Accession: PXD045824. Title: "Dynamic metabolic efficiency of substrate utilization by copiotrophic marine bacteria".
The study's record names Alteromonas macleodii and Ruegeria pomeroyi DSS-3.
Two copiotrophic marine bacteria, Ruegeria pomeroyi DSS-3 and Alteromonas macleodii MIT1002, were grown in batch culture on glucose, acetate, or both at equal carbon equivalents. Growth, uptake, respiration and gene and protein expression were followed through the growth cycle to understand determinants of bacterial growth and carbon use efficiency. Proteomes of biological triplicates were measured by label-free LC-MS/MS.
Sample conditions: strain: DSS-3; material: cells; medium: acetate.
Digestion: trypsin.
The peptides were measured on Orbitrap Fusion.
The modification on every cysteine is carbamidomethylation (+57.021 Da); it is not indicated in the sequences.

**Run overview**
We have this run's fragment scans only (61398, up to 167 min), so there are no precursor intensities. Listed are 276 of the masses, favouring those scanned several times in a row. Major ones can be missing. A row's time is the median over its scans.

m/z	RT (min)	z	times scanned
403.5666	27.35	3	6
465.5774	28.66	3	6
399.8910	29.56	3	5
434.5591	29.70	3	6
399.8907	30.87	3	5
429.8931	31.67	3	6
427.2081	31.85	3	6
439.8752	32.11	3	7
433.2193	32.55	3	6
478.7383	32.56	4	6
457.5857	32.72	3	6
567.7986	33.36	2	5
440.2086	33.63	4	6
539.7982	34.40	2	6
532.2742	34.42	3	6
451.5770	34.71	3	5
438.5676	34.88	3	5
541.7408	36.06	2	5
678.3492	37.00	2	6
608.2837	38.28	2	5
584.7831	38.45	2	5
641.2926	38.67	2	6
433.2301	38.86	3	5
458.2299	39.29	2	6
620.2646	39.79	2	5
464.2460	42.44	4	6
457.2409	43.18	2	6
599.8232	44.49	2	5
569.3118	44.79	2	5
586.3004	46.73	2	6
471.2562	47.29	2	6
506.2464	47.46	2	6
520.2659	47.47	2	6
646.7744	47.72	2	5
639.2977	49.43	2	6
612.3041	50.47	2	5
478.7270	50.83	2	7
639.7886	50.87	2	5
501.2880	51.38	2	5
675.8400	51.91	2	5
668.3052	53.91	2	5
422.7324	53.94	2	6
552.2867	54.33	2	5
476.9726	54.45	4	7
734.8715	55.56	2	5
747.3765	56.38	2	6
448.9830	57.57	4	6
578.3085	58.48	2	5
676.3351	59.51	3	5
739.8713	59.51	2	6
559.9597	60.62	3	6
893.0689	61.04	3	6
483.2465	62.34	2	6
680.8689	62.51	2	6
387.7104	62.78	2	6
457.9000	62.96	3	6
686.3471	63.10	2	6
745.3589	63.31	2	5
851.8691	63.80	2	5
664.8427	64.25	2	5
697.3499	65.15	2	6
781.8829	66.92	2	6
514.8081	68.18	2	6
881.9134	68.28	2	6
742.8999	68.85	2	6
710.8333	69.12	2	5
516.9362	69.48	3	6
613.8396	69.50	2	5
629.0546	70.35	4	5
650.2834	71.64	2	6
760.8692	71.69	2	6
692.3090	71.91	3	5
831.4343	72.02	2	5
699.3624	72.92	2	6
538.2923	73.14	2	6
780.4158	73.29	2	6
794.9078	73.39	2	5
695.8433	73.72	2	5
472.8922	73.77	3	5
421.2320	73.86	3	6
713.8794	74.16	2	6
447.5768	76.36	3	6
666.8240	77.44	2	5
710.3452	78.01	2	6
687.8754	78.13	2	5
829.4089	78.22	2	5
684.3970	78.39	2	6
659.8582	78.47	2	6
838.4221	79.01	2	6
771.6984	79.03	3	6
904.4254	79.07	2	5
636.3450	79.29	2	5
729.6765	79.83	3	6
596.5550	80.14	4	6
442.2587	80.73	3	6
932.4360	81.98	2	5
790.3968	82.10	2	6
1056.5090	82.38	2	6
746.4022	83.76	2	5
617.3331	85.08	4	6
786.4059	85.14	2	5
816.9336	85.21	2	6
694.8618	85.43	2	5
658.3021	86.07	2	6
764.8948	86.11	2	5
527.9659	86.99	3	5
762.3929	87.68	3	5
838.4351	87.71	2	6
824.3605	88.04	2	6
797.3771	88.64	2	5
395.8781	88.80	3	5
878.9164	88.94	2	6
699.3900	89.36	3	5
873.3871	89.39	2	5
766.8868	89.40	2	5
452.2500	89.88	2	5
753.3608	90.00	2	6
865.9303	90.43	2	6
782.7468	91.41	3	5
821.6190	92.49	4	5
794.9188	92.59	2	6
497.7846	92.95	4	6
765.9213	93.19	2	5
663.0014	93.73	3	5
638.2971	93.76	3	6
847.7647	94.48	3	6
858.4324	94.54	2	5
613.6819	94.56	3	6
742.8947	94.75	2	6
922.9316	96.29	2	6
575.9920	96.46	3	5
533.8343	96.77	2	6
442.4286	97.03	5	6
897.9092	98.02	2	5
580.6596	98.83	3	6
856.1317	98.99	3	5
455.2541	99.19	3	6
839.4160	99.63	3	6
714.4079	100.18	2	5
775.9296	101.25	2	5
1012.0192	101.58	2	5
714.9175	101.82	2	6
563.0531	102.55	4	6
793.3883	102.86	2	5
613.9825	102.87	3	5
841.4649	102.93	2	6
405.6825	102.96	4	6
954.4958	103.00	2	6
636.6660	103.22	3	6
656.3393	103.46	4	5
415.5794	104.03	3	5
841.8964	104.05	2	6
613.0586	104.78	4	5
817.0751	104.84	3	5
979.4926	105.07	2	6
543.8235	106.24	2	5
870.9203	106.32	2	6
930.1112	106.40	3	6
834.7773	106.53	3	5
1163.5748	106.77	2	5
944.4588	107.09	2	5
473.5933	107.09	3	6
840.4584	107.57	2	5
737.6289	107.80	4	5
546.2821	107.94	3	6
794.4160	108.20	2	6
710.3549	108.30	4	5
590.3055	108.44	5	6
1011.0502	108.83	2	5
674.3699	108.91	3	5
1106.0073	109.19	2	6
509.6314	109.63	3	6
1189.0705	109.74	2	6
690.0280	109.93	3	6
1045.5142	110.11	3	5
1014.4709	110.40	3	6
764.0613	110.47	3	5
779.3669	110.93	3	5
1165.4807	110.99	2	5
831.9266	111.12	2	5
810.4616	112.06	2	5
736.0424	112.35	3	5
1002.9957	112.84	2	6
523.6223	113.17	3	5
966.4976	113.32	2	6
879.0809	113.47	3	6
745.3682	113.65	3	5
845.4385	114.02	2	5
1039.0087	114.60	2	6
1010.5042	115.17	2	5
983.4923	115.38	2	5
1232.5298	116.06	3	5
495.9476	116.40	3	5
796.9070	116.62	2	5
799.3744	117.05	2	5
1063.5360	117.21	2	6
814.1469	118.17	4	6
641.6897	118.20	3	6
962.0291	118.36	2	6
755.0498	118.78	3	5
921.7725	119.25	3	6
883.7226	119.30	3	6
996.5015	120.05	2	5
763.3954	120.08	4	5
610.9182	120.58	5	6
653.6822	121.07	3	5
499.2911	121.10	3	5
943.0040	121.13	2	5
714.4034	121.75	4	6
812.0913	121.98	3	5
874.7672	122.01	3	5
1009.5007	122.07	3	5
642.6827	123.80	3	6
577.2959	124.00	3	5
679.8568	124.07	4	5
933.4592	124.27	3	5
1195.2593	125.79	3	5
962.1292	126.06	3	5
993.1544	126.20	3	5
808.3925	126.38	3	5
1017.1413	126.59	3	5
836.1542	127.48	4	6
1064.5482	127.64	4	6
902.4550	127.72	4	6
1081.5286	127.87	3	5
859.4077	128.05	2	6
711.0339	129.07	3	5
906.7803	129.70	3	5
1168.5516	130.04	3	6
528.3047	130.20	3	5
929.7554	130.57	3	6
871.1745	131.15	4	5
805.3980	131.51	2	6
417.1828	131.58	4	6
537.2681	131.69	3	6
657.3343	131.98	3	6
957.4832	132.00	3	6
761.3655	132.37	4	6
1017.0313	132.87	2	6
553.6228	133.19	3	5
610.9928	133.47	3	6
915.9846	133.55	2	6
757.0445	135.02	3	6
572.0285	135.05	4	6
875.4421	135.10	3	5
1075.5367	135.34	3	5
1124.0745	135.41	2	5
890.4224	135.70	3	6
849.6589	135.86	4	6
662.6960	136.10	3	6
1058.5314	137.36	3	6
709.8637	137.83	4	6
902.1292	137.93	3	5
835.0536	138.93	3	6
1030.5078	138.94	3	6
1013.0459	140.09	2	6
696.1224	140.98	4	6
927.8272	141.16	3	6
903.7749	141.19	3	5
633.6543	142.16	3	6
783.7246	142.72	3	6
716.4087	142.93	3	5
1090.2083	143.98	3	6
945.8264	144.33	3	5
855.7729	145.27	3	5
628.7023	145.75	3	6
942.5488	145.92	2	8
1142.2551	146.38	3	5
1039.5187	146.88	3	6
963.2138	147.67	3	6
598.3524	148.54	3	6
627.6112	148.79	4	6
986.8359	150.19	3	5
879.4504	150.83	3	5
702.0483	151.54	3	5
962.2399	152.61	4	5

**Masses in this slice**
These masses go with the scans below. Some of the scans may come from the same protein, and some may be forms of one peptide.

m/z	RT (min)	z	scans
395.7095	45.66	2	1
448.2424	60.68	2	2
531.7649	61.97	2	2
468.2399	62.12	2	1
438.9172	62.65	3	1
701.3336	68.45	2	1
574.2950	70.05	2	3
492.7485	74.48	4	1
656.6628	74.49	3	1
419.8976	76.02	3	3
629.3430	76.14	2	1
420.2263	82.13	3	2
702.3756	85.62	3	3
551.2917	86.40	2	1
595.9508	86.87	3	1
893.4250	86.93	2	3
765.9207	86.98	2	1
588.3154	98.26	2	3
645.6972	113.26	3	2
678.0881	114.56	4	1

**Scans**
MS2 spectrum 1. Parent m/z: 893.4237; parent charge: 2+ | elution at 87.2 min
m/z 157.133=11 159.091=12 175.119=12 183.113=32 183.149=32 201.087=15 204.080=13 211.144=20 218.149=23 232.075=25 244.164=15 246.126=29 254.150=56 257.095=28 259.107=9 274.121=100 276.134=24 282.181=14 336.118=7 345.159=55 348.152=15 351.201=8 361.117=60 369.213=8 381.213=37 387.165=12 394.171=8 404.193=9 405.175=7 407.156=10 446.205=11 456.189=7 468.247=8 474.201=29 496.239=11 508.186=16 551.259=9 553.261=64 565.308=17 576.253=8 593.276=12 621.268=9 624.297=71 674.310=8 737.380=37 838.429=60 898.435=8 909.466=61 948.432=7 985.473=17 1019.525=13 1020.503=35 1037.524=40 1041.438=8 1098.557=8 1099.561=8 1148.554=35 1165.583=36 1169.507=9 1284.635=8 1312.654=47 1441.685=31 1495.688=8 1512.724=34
Ion assignments: y2 218.149 | y3 381.213 | y4 496.239 | y5 553.261 | y6 624.297 | y7 737.380 | y8 838.429 | y9 909.466 | y10 1037.524 | y11 1165.583 | y12 1312.654 | y13 1441.685 | y14 1512.724 | b2 274.121 | b3 345.159 | b4 474.201 | b5 621.268 | y10-NH3 1020.503 | y11-NH3 1148.554 | b4-H2O 456.189 | a2 246.126 | a4 446.205 | a5 593.276 | int AE 201.087 | int CA-CO 204.080 | int CA 232.075 | int FQ 276.134 | int GDY 336.118 | int AEF 348.152 | int CAE 361.117 | int EFQ-H2O 387.165 | int FQQ 404.193 | int EFQ 405.175 | int AGDY 407.156 | int CAEF 508.186
Top candidate: LCAEFQQATLAGDYAK (firm, 99%)
Source protein: 4-hydroxy-tetrahydrodipicolinate synthase (dapA, Q5LMK7)

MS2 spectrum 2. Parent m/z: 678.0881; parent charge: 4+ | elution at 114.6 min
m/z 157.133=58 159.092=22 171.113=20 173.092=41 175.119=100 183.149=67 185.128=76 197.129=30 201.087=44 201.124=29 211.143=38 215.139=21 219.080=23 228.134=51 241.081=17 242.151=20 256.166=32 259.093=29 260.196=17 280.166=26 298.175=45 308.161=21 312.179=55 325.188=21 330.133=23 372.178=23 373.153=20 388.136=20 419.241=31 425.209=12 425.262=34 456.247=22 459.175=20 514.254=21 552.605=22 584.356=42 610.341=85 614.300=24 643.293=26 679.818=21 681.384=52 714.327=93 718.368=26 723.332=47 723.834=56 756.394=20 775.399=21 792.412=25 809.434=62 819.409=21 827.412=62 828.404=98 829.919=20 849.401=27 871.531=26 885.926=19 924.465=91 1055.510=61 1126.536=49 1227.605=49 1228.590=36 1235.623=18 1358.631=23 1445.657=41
Ion assignments: y1 175.119 | y2 312.179 | y3 425.262 | y5 610.341 | y6 681.384 | y7 809.434 | y8 924.465 | y9 1055.510 | y10 1126.536 | y11^2 614.300 | y12 1358.631 | y12^2 679.818 | y13 1445.657 | y13^2 723.332 | y15^2 828.404 | y15^3 552.605 | b2 185.128 | b3 256.166 | b5 456.247 | b7 714.327 | b8 827.412 | y7-NH3 792.412 | a2 157.133 | int TA 173.092 | int PL-CO 183.149 | int AE 201.087 | int LS 201.124 | int PL 211.143 | int SM 219.080 | int IN 228.134 | int EE-H2O 241.081 | int QI 242.151 | int EE 259.093 | int PLS-H2O 280.166 | int PLS 298.175 | int INP 325.188 | int AEE 330.133 | int EEI 372.178 | int EEE 388.136 | int AEEE 459.175 | y13^2 iso1 723.834
Top candidate: LAAAEEEIINPLSMTAMDQAGQIHR (firm, 99%)
Source protein: NAD kinase (nadK, Q5LPA9)

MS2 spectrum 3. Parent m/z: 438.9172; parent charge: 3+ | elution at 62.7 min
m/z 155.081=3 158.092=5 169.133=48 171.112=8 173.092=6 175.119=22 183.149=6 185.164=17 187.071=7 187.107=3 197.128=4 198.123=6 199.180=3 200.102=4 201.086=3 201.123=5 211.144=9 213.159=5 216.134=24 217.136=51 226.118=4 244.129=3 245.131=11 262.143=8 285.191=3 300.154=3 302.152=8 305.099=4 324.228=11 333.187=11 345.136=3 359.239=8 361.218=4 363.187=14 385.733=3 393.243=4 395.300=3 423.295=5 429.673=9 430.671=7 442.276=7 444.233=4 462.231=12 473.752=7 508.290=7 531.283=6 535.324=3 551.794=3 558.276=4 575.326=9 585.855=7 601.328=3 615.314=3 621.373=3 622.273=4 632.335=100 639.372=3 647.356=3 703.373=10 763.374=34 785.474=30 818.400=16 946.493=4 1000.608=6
Ion assignments: y1 175.119 | y3 359.239 | y5 531.283 | y6 632.335 | y7 703.373 | y8 818.400 | y9 946.493 | y9^2 473.752 | y11^2 551.794 | y12^2 601.328 | b2 213.159 | y1-NH3 158.092 | y6-NH3 615.314 | a2 185.164 | int GVK 285.191 | int DLA 300.154
Top candidate: IVGVKDATGDLAR (firm, 99%)
Source protein: 4-hydroxy-tetrahydrodipicolinate synthase (dapA, Q5LMK7)
Probable second peptide in the scan: AAGISKPLLVTDK, 3+, precursor 438.27. Ions: b3 200.102 | y3 363.187 | y7 785.474 | y9 1000.608

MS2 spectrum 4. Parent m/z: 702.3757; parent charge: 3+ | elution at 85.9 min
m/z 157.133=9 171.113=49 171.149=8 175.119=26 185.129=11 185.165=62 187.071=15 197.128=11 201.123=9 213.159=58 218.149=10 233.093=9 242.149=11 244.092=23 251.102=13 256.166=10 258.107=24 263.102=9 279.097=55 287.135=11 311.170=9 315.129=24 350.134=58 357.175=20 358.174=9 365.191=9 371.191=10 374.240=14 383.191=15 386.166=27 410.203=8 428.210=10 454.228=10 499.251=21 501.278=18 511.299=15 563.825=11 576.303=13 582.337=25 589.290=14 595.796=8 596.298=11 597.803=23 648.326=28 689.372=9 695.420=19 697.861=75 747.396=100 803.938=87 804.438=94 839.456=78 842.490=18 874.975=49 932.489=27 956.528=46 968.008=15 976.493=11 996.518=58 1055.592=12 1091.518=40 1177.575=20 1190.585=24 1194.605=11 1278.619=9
Ion assignments: y1 175.119 | y4 501.278 | y9 1194.605 | y9^2 597.803 | y10^2 648.326 | y11^2 697.861 | y12^2 747.396 | y13^2 803.938 | y14^2 839.456 | y15^2 874.975 | y16^2 932.489 | y17^2 968.008 | y18^2 996.518 | b2 171.113 | b3 242.149 | b4 357.175 | b5 428.210 | b6 499.251 | y9-NH3 1177.575 | y9-NH3^2 589.290 | y10-NH3 1278.619 | b5-H2O 410.203 | int AL-CO 157.133 | int AL 185.129 | int LV-CO 185.165 | int AD 187.071 | int VT 201.123 | int LV 213.159 | int GAD 244.092 | int AAL 256.166 | int ADA 258.107 | int GADA 315.129 | int DAAL 371.191 | y13^2 iso1 804.438
Top candidate: IGADAALVVTPYYNRPTQR (firm, 99%)
Source protein: 4-hydroxy-tetrahydrodipicolinate synthase (dapA, Q5LMK7)

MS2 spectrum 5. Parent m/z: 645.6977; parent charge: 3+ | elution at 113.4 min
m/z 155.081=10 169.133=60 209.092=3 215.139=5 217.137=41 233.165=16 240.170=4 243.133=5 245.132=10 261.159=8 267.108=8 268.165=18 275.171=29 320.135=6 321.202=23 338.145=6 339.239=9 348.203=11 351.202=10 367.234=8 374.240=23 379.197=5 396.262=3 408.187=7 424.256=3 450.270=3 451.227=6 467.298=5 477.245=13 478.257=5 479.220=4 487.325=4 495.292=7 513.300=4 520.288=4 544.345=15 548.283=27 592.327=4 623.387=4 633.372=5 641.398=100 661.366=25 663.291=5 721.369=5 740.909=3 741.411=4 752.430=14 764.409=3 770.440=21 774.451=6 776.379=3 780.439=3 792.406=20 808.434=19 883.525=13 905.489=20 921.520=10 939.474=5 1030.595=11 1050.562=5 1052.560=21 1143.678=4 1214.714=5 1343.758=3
Ion assignments: y3 275.171 | y4 374.240 | y5 487.325 | y6 544.345 | y7 641.398 | y7^2 321.202 | y8 770.440 | y9 883.525 | y10 1030.595 | y11 1143.678 | y12 1214.714 | y13 1343.758 | y14^2 740.909 | b2 245.132 | b5 592.327 | b6 721.369 | b7 792.406 | b8 905.489 | b9 1052.560 | y8-H2O 752.430 | a2 217.137 | a7 764.409 | int PG 155.081 | int IE-CO 215.139 | int IF-CO 233.165 | int IE 243.133 | int IF 261.159 | int HE 267.108 | int PGL 268.165 | int HEA-H2O 320.135 | int HEA 338.145 | int PLH 348.203 | int PGLV 367.234 | int PGLVG 424.256 | int LHEA 451.227 | int PLHE 477.245 | int PGLVGA 495.292 | int PLHEA 548.283 | int PLHEAI 661.366 | y14^2 iso1 741.411
Top candidate: LMPLHEAIFIEPGLVGAK (firm, 99%)
Source protein: 4-hydroxy-tetrahydrodipicolinate synthase (dapA, Q5LMK7)

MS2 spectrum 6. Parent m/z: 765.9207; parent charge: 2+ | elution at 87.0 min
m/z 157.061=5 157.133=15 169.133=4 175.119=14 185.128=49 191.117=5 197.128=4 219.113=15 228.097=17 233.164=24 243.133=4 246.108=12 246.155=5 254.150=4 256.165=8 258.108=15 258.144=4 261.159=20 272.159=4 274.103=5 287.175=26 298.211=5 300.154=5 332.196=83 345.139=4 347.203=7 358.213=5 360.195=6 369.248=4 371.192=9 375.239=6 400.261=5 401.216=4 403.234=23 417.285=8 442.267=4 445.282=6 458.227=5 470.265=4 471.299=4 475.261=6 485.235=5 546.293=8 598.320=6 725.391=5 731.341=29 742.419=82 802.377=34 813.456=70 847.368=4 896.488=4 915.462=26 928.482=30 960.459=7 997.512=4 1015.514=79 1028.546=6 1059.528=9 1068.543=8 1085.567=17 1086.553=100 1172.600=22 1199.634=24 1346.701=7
Ion assignments: y1 175.119 | y2 246.155 | y3 347.203 | y4 475.261 | y5 546.293 | y7 742.419 | y8 813.456 | y9 928.482 | y10 1015.514 | y11 1086.553 | y12 1199.634 | y13 1346.701 | b2 185.128 | b3 332.196 | b4 445.282 | y7-NH3 725.391 | y10-H2O 997.512 | y11-H2O 1068.543 | a2 157.133 | a4 417.285 | int PV-CO 169.133 | int AF-CO 191.117 | int PV 197.128 | int AF 219.113 | int FL-CO 233.164 | int LAS-H2O 254.150 | int FL 261.159 | int LAS 272.159 | int ASD 274.103 | int ASDA 345.139 | int AFLA 403.234
Top candidate: IAFLASDAPVAQTAR (good, 90%)
Source protein: NAD kinase (nadK, Q5LPA9)
Probable second peptide in the scan: AGELVVIENAEAEGK, 2+, precursor 764.89. Ions: b3 258.108 | b4 371.192 | y9 960.459 | y10 1059.528

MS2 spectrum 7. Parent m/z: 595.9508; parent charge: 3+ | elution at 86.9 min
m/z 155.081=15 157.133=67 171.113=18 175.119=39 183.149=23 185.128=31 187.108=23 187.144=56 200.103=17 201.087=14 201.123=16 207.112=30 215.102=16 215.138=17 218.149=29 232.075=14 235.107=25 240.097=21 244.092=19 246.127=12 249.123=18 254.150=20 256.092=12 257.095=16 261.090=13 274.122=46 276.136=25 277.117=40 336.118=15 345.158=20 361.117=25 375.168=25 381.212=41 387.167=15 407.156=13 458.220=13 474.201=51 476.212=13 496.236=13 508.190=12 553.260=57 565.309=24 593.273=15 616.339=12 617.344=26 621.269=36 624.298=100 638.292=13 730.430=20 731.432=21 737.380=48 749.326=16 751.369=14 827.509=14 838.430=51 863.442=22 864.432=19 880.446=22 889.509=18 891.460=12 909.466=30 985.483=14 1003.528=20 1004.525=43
The same neutral mass as scan 1, at another charge and at about the same time. Shared peaks include scan 1's y2, y3, y4, y5, y6, y7, y8 and y9.
Ion assignments: y2 218.149 | y3 381.212 | y4 496.236 | y5 553.260 | y6 624.298 | y7 737.380 | y8 838.430 | y9 909.466 | b2 274.122 | b3 345.158 | b4 474.201 | b5 621.269 | b6 749.326 | y2-NH3 201.123 | y9-H2O 891.460 | a2 246.127 | a5 593.273 | int AGD 244.092 | int GDY 336.118 | int CAE 361.117 | int AGDY 407.156 | int AEFQ 476.212
Top candidate: LCAEFQQATLAGDYAK (firm, 99%)
Source protein: 4-hydroxy-tetrahydrodipicolinate synthase (dapA, Q5LMK7)

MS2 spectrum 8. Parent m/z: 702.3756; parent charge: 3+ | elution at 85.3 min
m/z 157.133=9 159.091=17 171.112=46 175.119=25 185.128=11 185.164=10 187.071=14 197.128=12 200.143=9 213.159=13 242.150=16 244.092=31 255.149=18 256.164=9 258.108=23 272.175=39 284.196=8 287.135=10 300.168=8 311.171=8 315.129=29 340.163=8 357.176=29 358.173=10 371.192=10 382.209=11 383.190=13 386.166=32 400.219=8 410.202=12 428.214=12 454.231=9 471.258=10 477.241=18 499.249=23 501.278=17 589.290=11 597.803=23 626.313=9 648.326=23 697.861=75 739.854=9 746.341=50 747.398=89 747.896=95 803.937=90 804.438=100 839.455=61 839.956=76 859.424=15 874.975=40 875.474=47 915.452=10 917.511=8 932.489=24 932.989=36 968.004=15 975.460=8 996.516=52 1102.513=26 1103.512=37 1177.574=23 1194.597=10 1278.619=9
Same precursor as scan 4. Shared peaks include scan 4's y11^2, y12^2, y13^2, y14^2, y15^2, y16^2, y17^2 and y18^2.
Ion assignments: y1 175.119 | y4 501.278 | y9 1194.597 | y9^2 597.803 | y10^2 648.326 | y11^2 697.861 | y12^2 747.398 | y13^2 803.937 | y14^2 839.455 | y15^2 874.975 | y16^2 932.489 | y17^2 968.004 | y18^2 996.516 | b2 171.112 | b3 242.150 | b4 357.176 | b5 428.214 | b6 499.249 | y9-NH3 1177.574 | y9-NH3^2 589.290 | y10-NH3 1278.619 | b5-H2O 410.202 | a5 400.219 | a6 471.258 | int AL-CO 157.133 | int AL 185.128 | int LV-CO 185.164 | int AD 187.071 | int LV 213.159 | int GAD 244.092 | int AAL 256.164 | int ADA 258.108 | int ALV 284.196 | int GADA 315.129 | int DAAL 371.192 | y12^2 iso1 747.896 | y13^2 iso1 804.438 | y14^2 iso1 839.956 | y15^2 iso1 875.474 | y16^2 iso1 932.989
Top candidate: IGADAALVVTPYYNRPTQR (firm, 99%)
Source protein: 4-hydroxy-tetrahydrodipicolinate synthase (dapA, Q5LMK7)

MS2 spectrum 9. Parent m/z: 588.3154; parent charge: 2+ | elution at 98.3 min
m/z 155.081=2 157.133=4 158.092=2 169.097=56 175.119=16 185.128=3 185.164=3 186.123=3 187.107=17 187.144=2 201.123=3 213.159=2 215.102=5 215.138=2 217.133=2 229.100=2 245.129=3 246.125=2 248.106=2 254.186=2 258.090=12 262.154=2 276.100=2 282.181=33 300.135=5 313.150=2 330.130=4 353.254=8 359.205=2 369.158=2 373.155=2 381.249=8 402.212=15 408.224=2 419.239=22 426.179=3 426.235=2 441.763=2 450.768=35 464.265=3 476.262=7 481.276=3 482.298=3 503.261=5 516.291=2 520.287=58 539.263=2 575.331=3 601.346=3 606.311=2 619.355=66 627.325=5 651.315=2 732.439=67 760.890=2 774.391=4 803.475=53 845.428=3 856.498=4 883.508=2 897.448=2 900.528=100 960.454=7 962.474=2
Ion assignments: y1 175.119 | y3 419.239 | y4 520.287 | y5 619.355 | y6 732.439 | y7 803.475 | y8 900.528 | y8^2 450.768 | y9^2 516.291 | b3 276.100 | b4 373.155 | y1-NH3 158.092 | y3-NH3 402.212 | y4-NH3 503.261 | y5-H2O 601.346 | y8-NH3 883.508 | y8-H2O^2 441.763 | b3-H2O 258.090 | b5-H2O 426.179 | b6-H2O 539.263 | a3 248.106 | int AL-CO 157.133 | int PA 169.097 | int AL 185.128 | int LV-CO 185.164 | int VT 201.123 | int LV 213.159 | int PF-CO 217.133 | int MP 229.100 | int PF 245.129 | int PAL 282.181 | int MPA 300.135 | int PALV 381.249 | int PALVT 482.298
Top candidate: GSMPALVTPFR (firm, 99%)
Source protein: 4-hydroxy-tetrahydrodipicolinate synthase (dapA, Q5LMK7)

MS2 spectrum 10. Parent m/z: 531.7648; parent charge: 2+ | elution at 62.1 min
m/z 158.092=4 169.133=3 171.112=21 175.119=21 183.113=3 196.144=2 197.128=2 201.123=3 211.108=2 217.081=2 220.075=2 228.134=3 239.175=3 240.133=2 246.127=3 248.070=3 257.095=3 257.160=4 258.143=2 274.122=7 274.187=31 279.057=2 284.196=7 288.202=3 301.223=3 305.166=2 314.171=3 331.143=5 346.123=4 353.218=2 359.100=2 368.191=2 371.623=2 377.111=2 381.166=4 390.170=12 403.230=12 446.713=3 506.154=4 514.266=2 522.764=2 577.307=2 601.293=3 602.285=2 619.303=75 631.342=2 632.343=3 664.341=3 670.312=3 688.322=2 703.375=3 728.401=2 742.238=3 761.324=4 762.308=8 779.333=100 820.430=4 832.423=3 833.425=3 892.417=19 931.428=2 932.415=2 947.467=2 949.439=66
Ion assignments: y1 175.119 | y2 274.187 | y3 403.230 | y5 619.303 | y6 779.333 | y6^2 390.170 | y7 892.417 | y7^2 446.713 | y8 949.439 | b2 171.112 | b3 284.196 | y1-NH3 158.092 | y2-NH3 257.160 | y4-H2O 514.266 | y5-H2O 601.293 | y6-H2O 761.324 | y6-NH3 762.308 | y6-H2O^2 381.166 | y8-H2O 931.428 | y8-NH3 932.415 | p-H2O^2 522.764 | int SE 217.081 | int CS-CO 220.075 | int LC-CO 246.127 | int CS 248.070 | int LC 274.122 | int GLC 331.143 | int SEE 346.123 | int CSE-H2O 359.100 | int CSE 377.111 | int CSEE 506.154
Top candidate: LGLCSEEVR (firm, 99%)
Source protein: 4-hydroxy-tetrahydrodipicolinate synthase (dapA, Q5LMK7)

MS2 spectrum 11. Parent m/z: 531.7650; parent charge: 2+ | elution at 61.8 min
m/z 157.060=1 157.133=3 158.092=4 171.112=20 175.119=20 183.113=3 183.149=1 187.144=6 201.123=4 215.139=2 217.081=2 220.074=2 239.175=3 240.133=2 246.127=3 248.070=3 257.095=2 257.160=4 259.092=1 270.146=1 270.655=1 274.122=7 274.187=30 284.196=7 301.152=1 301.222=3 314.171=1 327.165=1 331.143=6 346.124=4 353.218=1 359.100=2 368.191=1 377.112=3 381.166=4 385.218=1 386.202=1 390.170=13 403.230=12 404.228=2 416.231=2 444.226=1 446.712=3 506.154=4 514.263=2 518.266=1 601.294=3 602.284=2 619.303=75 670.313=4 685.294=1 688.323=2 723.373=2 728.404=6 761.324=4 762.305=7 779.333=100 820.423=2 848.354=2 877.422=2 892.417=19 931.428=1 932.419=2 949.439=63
The same precursor as scan 10 and at about the same time. Recurring here: scan 10's y2, y3, y5, y6, y6^2, y7, y7^2 and y8.
Ion assignments: y1 175.119 | y2 274.187 | y3 403.230 | y5 619.303 | y6 779.333 | y6^2 390.170 | y7 892.417 | y7^2 446.712 | y8 949.439 | b2 171.112 | b3 284.196 | b4 444.226 | y1-NH3 158.092 | y2-NH3 257.160 | y3-H2O 385.218 | y3-NH3 386.202 | y4-H2O 514.263 | y5-H2O 601.294 | y5-H2O^2 301.152 | y6-H2O 761.324 | y6-NH3 762.305 | y6-H2O^2 381.166 | y8-H2O 931.428 | y8-NH3 932.419 | a4 416.231 | int SE 217.081 | int CS-CO 220.074 | int LC-CO 246.127 | int CS 248.070 | int EE 259.092 | int LC 274.122 | int GLC 331.143 | int SEE 346.124 | int CSE-H2O 359.100 | int CSE 377.112 | int CSEE 506.154
Top candidate: LGLCSEEVR (firm, 99%)
Source protein: 4-hydroxy-tetrahydrodipicolinate synthase (dapA, Q5LMK7)

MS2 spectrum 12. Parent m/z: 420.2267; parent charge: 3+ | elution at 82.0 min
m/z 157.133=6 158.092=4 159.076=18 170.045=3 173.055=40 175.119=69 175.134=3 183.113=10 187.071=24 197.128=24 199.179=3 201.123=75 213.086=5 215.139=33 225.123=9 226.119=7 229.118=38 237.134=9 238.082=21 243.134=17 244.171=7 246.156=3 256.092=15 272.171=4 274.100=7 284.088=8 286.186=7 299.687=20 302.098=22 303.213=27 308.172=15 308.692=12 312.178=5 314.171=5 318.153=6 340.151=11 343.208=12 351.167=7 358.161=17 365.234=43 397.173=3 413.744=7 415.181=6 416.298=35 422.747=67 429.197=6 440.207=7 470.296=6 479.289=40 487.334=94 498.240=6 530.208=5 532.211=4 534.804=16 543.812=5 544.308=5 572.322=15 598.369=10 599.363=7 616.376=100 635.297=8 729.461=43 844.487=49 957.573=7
Ion assignments: y1 175.119 | y2 303.213 | y3 416.298 | y4 487.334 | y4^2 244.171 | y5 616.376 | y5^2 308.692 | y6 729.461 | y6^2 365.234 | y7 844.487 | y7^2 422.747 | y8 957.573 | y8^2 479.289 | y9^2 543.812 | y10^2 572.322 | b2 173.055 | b3 302.098 | b4 415.181 | b5 530.208 | y1-NH3 158.092 | y2-NH3 286.186 | y5-H2O 598.369 | y5-H2O^2 299.687 | y7-H2O^2 413.744 | y9-H2O^2 534.804 | b3-H2O 284.088 | b4-H2O 397.173 | a3 274.100 | int GE-CO 159.076 | int GE 187.071 | int LD-CO 201.123 | int EL-CO 215.139 | int EL-H2O 225.123 | int LD 229.118 | int EL 243.134 | int LEA 314.171 | int ELD-H2O 340.151 | int ELD 358.161 | int DLEA 429.197
Top candidate: N[Deamidated]GELDLEALKR (firm, 99%)
Source protein: 4-hydroxy-tetrahydrodipicolinate synthase (dapA, Q5LMK7)

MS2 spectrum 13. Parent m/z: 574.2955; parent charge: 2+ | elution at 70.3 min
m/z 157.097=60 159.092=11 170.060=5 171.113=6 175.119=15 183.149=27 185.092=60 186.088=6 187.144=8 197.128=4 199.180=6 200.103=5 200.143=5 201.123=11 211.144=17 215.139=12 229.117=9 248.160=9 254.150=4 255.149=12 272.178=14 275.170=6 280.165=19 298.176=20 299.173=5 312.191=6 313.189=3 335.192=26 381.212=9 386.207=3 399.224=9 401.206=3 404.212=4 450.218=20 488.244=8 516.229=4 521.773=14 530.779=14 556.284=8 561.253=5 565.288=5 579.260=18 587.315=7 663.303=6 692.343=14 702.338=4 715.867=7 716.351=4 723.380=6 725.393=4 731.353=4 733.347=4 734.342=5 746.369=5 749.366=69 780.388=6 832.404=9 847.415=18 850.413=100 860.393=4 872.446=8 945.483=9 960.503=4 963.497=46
Ion assignments: y2 248.160 | y3 335.192 | y4 450.218 | y5 579.260 | y6 692.343 | y7 749.366 | y8 850.413 | y9 963.497 | y10^2 530.779 | b2 185.092 | b3 298.176 | b4 399.224 | y5-H2O 561.253 | y7-H2O 731.353 | y8-H2O 832.404 | y9-H2O 945.483 | y10-H2O^2 521.773 | b3-H2O 280.165 | b4-H2O 381.212 | a2 157.097 | p-H2O^2 565.288 | int GL 171.113 | int PL-CO 183.149 | int LT-CO 187.144 | int LT-H2O 197.128 | int PL 211.144 | int LT 215.139 | int PLT 312.191
Top candidate: SPLTGLEDSTK (firm, 99%)
Source protein: 4-hydroxy-tetrahydrodipicolinate synthase (dapA, Q5LMK7)

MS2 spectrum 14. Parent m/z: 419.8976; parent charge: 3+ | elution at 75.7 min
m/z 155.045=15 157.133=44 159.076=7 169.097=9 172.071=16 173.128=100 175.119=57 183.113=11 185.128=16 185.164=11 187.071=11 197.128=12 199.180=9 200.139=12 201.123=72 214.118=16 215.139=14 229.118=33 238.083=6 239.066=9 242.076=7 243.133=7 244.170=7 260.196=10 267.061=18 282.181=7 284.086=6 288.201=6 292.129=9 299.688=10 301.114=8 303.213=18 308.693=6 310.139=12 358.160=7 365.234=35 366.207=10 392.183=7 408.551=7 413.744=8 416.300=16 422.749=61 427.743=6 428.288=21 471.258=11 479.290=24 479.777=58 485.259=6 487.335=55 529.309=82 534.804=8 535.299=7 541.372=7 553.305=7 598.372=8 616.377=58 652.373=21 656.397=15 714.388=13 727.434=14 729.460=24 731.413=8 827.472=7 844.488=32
Relative to scan 12, the neutral mass is about 0.99 Da lighter. Recurring here: scan 12's y4^2, y5, y5^2, y6, y6^2, y7, y7^2 and y8^2. Moved by the same mass: scan 12's b2 to 172.071, b3 to 301.114.
Ion assignments: y1 175.119 | y2 303.213 | y3 416.300 | y4 487.335 | y4^2 244.170 | y5 616.377 | y5^2 308.693 | y6 729.460 | y6^2 365.234 | y7 844.488 | y7^2 422.749 | y8^2 479.290 | b2 172.071 | b3 301.114 | y3-NH3^2 200.139 | y5-H2O 598.372 | y5-H2O^2 299.688 | y7-H2O^2 413.744 | y9-H2O^2 534.804 | y9-NH3^2 535.299 | b2-NH3 155.045 | b3-NH3 284.086 | int ELD 358.160
Top candidate: NGELDLEALKR (firm, 99%)
Source protein: 4-hydroxy-tetrahydrodipicolinate synthase (dapA, Q5LMK7)

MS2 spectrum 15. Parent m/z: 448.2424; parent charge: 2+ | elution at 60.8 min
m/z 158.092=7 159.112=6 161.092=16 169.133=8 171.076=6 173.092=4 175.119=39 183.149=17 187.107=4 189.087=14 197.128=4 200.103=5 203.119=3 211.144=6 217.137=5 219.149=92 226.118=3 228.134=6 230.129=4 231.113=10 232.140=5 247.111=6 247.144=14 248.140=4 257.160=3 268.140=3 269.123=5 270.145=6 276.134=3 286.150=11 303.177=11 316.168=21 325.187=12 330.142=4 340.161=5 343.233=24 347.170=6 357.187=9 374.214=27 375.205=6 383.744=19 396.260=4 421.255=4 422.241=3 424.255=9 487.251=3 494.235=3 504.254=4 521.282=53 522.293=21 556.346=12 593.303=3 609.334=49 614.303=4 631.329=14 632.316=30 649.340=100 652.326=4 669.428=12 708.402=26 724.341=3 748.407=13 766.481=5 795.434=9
Ion assignments: y1 175.119 | y2 303.177 | y3 374.214 | y4 521.282 | y5 649.340 | y6 748.407 | b2 247.144 | b3 375.205 | b5 593.303 | y1-NH3 158.092 | y2-NH3 286.150 | y5-NH3 632.316 | b4-H2O 504.254 | a2 219.149 | int AQ 200.103 | int VQ 228.134 | int QF-CO 248.140 | int QF 276.134 | int QFA 347.170
Top candidate: FVQFAQR (firm, 99%)
Source protein: 4-hydroxy-tetrahydrodipicolinate synthase (dapA, Q5LMK7)

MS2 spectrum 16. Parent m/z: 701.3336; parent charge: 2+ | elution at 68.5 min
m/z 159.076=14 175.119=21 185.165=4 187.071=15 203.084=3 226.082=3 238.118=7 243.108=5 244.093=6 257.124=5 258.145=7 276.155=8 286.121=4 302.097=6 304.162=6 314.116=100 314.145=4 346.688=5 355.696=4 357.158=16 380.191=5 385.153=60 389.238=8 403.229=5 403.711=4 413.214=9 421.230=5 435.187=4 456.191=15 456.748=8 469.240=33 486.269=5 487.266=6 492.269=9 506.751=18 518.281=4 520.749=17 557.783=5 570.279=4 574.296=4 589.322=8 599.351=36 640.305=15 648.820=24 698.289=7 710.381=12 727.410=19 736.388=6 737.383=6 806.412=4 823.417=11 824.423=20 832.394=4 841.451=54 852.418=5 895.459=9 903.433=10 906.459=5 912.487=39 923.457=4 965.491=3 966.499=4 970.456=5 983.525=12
Ion assignments: y1 175.119 | y2 304.162 | y3 403.229 | b5 640.305
Top candidate: EIYPHETEVER (speculative, 30%)
Source protein: Acyl-CoA dehydrogenase (acdA-3, Q5LKU1), if the peptide is right
Probable second peptide in the scan: DADQM[Oxidation]SFAEIEK, 2+, precursor 700.30. Ions: b2 187.071 | y2 276.155 | b3 302.097 | y3 389.238 | y4 518.281 | y5 589.322 | y6 736.388 | y7 823.417 | y8 970.456

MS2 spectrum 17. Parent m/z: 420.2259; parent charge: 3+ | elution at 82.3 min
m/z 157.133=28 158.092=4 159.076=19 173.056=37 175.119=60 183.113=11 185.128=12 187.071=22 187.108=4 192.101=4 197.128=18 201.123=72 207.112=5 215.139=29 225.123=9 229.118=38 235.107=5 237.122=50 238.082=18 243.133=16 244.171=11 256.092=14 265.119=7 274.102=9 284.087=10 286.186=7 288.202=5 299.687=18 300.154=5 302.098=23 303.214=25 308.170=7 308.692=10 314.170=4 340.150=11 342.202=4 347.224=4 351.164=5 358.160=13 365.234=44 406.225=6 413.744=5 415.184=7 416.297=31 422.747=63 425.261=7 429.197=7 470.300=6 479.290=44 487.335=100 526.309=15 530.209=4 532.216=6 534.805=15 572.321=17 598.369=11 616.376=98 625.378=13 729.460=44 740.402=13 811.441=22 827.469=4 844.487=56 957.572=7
The same precursor as scan 12 and at about the same time. The peaks in common include scan 12's y5^2, y6, y6^2, y7, y7^2, y8, y8^2 and y10^2.
Ion assignments: y1 175.119 | y2 303.214 | y3 416.297 | y4 487.335 | y4^2 244.171 | y5 616.376 | y5^2 308.692 | y6 729.460 | y6^2 365.234 | y7 844.487 | y7^2 422.747 | y8 957.572 | y8^2 479.290 | y10^2 572.321 | b2 173.056 | b3 302.098 | b4 415.184 | b5 530.209 | y1-NH3 158.092 | y2-NH3 286.186 | y5-H2O 598.369 | y5-H2O^2 299.687 | y7-H2O^2 413.744 | y9-H2O^2 534.805 | b3-H2O 284.087 | a3 274.102 | int AL-CO 157.133 | int GE-CO 159.076 | int AL 185.128 | int GE 187.071 | int LD-CO 201.123 | int EL-CO 215.139 | int EL-H2O 225.123 | int LD 229.118 | int EL 243.133 | int GEL 300.154 | int LEA 314.170 | int ELD-H2O 340.150 | int LDL 342.202 | int ELD 358.160 | int DLEA 429.197
Top candidate: N[Deamidated]GELDLEALKR (firm, 99%)
Source protein: 4-hydroxy-tetrahydrodipicolinate synthase (dapA, Q5LMK7)

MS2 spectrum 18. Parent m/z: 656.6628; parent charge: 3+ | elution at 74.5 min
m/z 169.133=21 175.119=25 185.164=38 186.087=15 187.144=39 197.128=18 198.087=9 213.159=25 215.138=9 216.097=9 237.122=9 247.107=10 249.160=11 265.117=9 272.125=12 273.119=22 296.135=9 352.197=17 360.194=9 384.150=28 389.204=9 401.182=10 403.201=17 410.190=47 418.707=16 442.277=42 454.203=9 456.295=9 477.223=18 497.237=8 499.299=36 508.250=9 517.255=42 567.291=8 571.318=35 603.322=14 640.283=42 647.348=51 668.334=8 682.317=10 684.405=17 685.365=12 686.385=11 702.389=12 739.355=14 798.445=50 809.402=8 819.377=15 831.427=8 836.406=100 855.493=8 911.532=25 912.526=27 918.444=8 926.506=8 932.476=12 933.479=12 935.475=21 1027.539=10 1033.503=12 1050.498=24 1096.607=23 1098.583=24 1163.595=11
Ion assignments: y1 175.119 | y4 477.223 | y5 640.283 | y6 739.355 | y7 836.406 | y7^2 418.707 | y8 935.475 | y9 1050.498 | y10 1163.595 | b2 215.138 | b3 352.197 | b6 668.334 | b7^2 403.201 | b9 1033.503 | b9^2 517.255 | y7-NH3 819.377 | y7-NH3^2 410.190 | y8-NH3 918.444 | b2-H2O 197.128 | b9-H2O^2 508.250 | a2 187.144 | int PVY 360.194 | int HSTQ 454.203
Top candidate: TLHSTQHLDVPVYGMNR (firm, 99%)
Source protein: NAD kinase (nadK, Q5LPA9)
Probable second peptide in the scan: QSGQLNIEGPIR, 2+, precursor 656.35. Ions: b2 216.097 | b3 273.119 | y4 442.277 | y5 571.318 | y6 684.405 | y7 798.445 | y8 911.532 | y10 1096.607

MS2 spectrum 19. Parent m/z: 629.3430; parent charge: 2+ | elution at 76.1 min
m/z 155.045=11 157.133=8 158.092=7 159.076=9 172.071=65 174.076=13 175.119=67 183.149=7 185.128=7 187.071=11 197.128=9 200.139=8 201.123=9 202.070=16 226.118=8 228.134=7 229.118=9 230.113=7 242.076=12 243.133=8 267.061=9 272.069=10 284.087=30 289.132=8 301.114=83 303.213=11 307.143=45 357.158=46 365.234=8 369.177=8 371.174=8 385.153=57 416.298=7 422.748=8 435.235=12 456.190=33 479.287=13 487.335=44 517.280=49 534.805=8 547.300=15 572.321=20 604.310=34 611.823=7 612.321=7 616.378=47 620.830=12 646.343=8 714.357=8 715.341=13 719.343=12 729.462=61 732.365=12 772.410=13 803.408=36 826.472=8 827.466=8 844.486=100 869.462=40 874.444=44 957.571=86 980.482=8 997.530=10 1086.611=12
The same neutral mass as scan 14, at another charge and at about the same time. The peaks in common include scan 14's y3, y4, y5, y6, y6^2, y7, y7^2 and y8^2.
Ion assignments: y1 175.119 | y2 303.213 | y3 416.298 | y4 487.335 | y5 616.378 | y6 729.462 | y6^2 365.234 | y7 844.486 | y7^2 422.748 | y8 957.571 | y8^2 479.287 | y9 1086.611 | y10^2 572.321 | b2 172.071 | b3 301.114 | y1-NH3 158.092 | y7-H2O 826.472 | y7-NH3 827.466 | y9-H2O^2 534.805 | b2-NH3 155.045 | b3-NH3 284.087 | p-NH3^2 620.830 | int AL-CO 157.133 | int GE-CO 159.076 | int AL 185.128 | int GE 187.071 | int LD-CO 201.123 | int LD 229.118 | int EL 243.133
Top candidate: NGELDLEALKR (firm, 99%)
Source protein: 4-hydroxy-tetrahydrodipicolinate synthase (dapA, Q5LMK7)

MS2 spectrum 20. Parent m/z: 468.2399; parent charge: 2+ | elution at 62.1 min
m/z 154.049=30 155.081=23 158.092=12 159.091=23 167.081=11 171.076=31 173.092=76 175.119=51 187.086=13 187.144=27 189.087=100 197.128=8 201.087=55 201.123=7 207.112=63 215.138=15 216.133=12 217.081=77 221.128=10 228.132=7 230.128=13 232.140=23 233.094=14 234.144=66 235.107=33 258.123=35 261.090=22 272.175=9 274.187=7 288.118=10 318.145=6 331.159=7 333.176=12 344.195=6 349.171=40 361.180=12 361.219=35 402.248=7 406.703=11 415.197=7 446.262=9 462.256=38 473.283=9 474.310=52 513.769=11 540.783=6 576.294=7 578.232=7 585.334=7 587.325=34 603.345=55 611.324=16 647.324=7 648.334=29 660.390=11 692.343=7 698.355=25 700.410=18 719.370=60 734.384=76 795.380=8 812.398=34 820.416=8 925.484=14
Ion assignments: y1 175.119 | y2 274.187 | y3 361.219 | y5 603.345 | y6 734.384 | b2 201.087 | y1-NH3 158.092 | y3-NH3 344.195 | y5-H2O 585.334 | a2 173.092
Top candidate: AEMEISVR as its M+1 isotope (good, 90%)
Probable second peptide in the scan: SEAWLDSK, 2+, precursor 468.23. Ions: b2 217.081 | y2 234.144 | b3 288.118 | y3 349.171 | y4 462.256 | y5 648.334 | y6 719.370

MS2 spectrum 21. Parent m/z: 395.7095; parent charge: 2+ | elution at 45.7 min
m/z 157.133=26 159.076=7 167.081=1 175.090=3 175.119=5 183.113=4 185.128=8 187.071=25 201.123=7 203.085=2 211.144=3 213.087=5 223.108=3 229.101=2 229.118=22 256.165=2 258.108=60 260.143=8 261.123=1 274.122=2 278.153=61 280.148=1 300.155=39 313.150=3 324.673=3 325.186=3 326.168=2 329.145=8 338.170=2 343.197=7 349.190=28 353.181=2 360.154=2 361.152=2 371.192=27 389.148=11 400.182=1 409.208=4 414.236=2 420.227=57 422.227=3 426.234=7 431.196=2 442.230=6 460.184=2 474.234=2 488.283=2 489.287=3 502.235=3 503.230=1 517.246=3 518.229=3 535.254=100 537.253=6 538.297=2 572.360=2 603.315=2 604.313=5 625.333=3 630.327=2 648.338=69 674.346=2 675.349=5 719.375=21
Ion assignments: y2 278.153 | y3 349.190 | y4 420.227 | y5 535.254 | y6 648.338 | y6^2 324.673 | y7 719.375 | b3 256.165 | b4 371.192 | b5 442.230 | y2-H2O 260.143 | y5-H2O 517.246 | y5-NH3 518.229 | y6-H2O 630.327 | b4-H2O 353.181 | a4 343.197 | a5 414.236 | int AI-CO 157.133 | int DA-CO 159.076 | int AM-CO 175.090 | int AI 185.128 | int DA 187.071 | int ID-CO 201.123 | int AM 203.085 | int ID 229.118 | int DAA 258.108 | int AAM 274.122 | int AID 300.155 | int DAAM 389.148
Top candidate: AAIDAAMK (firm, 99%)
Source protein: 4-hydroxy-tetrahydrodipicolinate synthase (dapA, Q5LMK7)

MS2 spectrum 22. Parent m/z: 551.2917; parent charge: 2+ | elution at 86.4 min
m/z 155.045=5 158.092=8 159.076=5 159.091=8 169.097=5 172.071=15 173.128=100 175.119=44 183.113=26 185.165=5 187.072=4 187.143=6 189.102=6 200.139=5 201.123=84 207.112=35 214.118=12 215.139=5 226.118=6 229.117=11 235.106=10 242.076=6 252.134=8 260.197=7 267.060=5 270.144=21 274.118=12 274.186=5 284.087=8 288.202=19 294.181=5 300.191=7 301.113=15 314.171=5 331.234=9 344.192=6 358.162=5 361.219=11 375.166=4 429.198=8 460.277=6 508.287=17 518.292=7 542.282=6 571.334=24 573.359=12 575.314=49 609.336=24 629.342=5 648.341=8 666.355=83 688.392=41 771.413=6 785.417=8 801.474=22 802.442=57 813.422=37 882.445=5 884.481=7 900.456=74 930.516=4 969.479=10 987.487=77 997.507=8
Against scan 14, the neutral mass is about 156.10 Da lighter. Recurring here: that scan's b2 and b3. Shifted by that mass: that scan's y3 to 260.197 (y2 here), y4 to 331.234 (y3 here), y5 to 460.277 (y4 here), y6 to 573.359 (y5 here), y7 to 688.392 (y6 here).
Ion assignments: y2 260.197 | y3 331.234 | y4 460.277 | y5 573.359 | y6 688.392 | y7 801.474 | y8 930.516 | b2 172.071 | b3 301.113 | b2-NH3 155.045 | b3-NH3 284.087 | p-H2O^2 542.282
Top candidate: NGELDLEALK (good, 90%)
Source protein: 4-hydroxy-tetrahydrodipicolinate synthase (dapA, Q5LMK7)
Probable second peptide in the scan: ISSFGTFSVR, 2+, precursor 550.79. Ions: y1 175.119 | b2 201.123 | y2 274.186 | y3 361.219 | y4 508.287 | y5 609.336 | y6 666.355 | y7 813.422 | y8 900.456 | y9 987.487

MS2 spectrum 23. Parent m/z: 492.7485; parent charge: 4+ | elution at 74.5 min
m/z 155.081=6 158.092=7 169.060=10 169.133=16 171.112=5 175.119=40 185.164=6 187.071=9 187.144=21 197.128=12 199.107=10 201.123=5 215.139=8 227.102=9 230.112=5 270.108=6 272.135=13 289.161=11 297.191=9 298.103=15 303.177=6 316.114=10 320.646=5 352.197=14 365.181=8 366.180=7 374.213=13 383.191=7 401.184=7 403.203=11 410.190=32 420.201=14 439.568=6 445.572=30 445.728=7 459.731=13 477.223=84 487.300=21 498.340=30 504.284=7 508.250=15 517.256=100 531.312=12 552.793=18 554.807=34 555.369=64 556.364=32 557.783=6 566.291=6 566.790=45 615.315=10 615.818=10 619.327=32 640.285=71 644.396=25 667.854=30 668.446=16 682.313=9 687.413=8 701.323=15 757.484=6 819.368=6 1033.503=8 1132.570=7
Same neutral mass as scan 18, in a different charge state and at about the same time. Recurring here: that scan's b2, b3, b7^2, b9, b9^2, y1, y4 and y5.
Ion assignments: y1 175.119 | y2 289.161 | y3 420.201 | y4 477.223 | y5 640.285 | y5^2 320.646 | b2 215.139 | b3 352.197 | b7^2 403.203 | b9 1033.503 | b9^2 517.256 | b10 1132.570 | b10^2 566.790 | b11^2 615.315 | y1-NH3 158.092 | y2-NH3 272.135 | y7-NH3^2 410.190 | y8-NH3^2 459.731 | b2-H2O 197.128 | b9-H2O^2 508.250 | b10-H2O^2 557.783 | a2 187.144 | int TQ 230.112 | b11^2 iso1 615.818
Top candidate: TLHSTQHLDVPVYGMNR (firm, 99%)
Source protein: NAD kinase (nadK, Q5LPA9)

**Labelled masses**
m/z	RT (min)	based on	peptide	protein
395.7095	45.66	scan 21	AAIDAAMK	dapA
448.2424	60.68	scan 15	FVQFAQR	dapA
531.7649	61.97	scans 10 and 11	LGLCSEEVR	dapA
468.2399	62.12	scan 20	AEMEISVR as its M+1 isotope	-
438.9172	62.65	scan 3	IVGVKDATGDLAR	dapA
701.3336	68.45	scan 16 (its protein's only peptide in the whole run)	EIYPHETEVER (only a guess)	acdA-3, if the peptide is right (rests on one peptide)
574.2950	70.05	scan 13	SPLTGLEDSTK	dapA
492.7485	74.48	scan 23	TLHSTQHLDVPVYGMNR	nadK
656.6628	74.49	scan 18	TLHSTQHLDVPVYGMNR	nadK
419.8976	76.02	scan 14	NGELDLEALKR	dapA
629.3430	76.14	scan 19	NGELDLEALKR	dapA
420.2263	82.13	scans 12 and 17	N[Deamidated]GELDLEALKR	dapA
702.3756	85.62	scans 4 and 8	IGADAALVVTPYYNRPTQR	dapA
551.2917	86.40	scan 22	NGELDLEALK	dapA
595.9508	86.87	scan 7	LCAEFQQATLAGDYAK	dapA
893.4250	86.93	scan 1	LCAEFQQATLAGDYAK	dapA
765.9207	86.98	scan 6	IAFLASDAPVAQTAR	nadK
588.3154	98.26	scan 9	GSMPALVTPFR	dapA
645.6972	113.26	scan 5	LMPLHEAIFIEPGLVGAK	dapA
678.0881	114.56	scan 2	LAAAEEEIINPLSMTAMDQAGQIHR	nadK

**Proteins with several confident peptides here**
- Scans 1, 3, 4, 5, 7, 8, 9, 10, 11, 12, 13, 14, 15, 17, 19, 21 and 22: 11 peptides of 4-hydroxy-tetrahydrodipicolinate synthase (dapA, Q5LMK7). These scans cover residues 4-25, 87-112, 156-168, 212-227, 235-252 and 258-285 of its 290 residues.
- Scans 2, 6, 18 and 23: 3 peptides of NAD kinase (nadK, Q5LPA9). These scans cover residues 5-19, 49-65 and 84-108 of its 253 residues.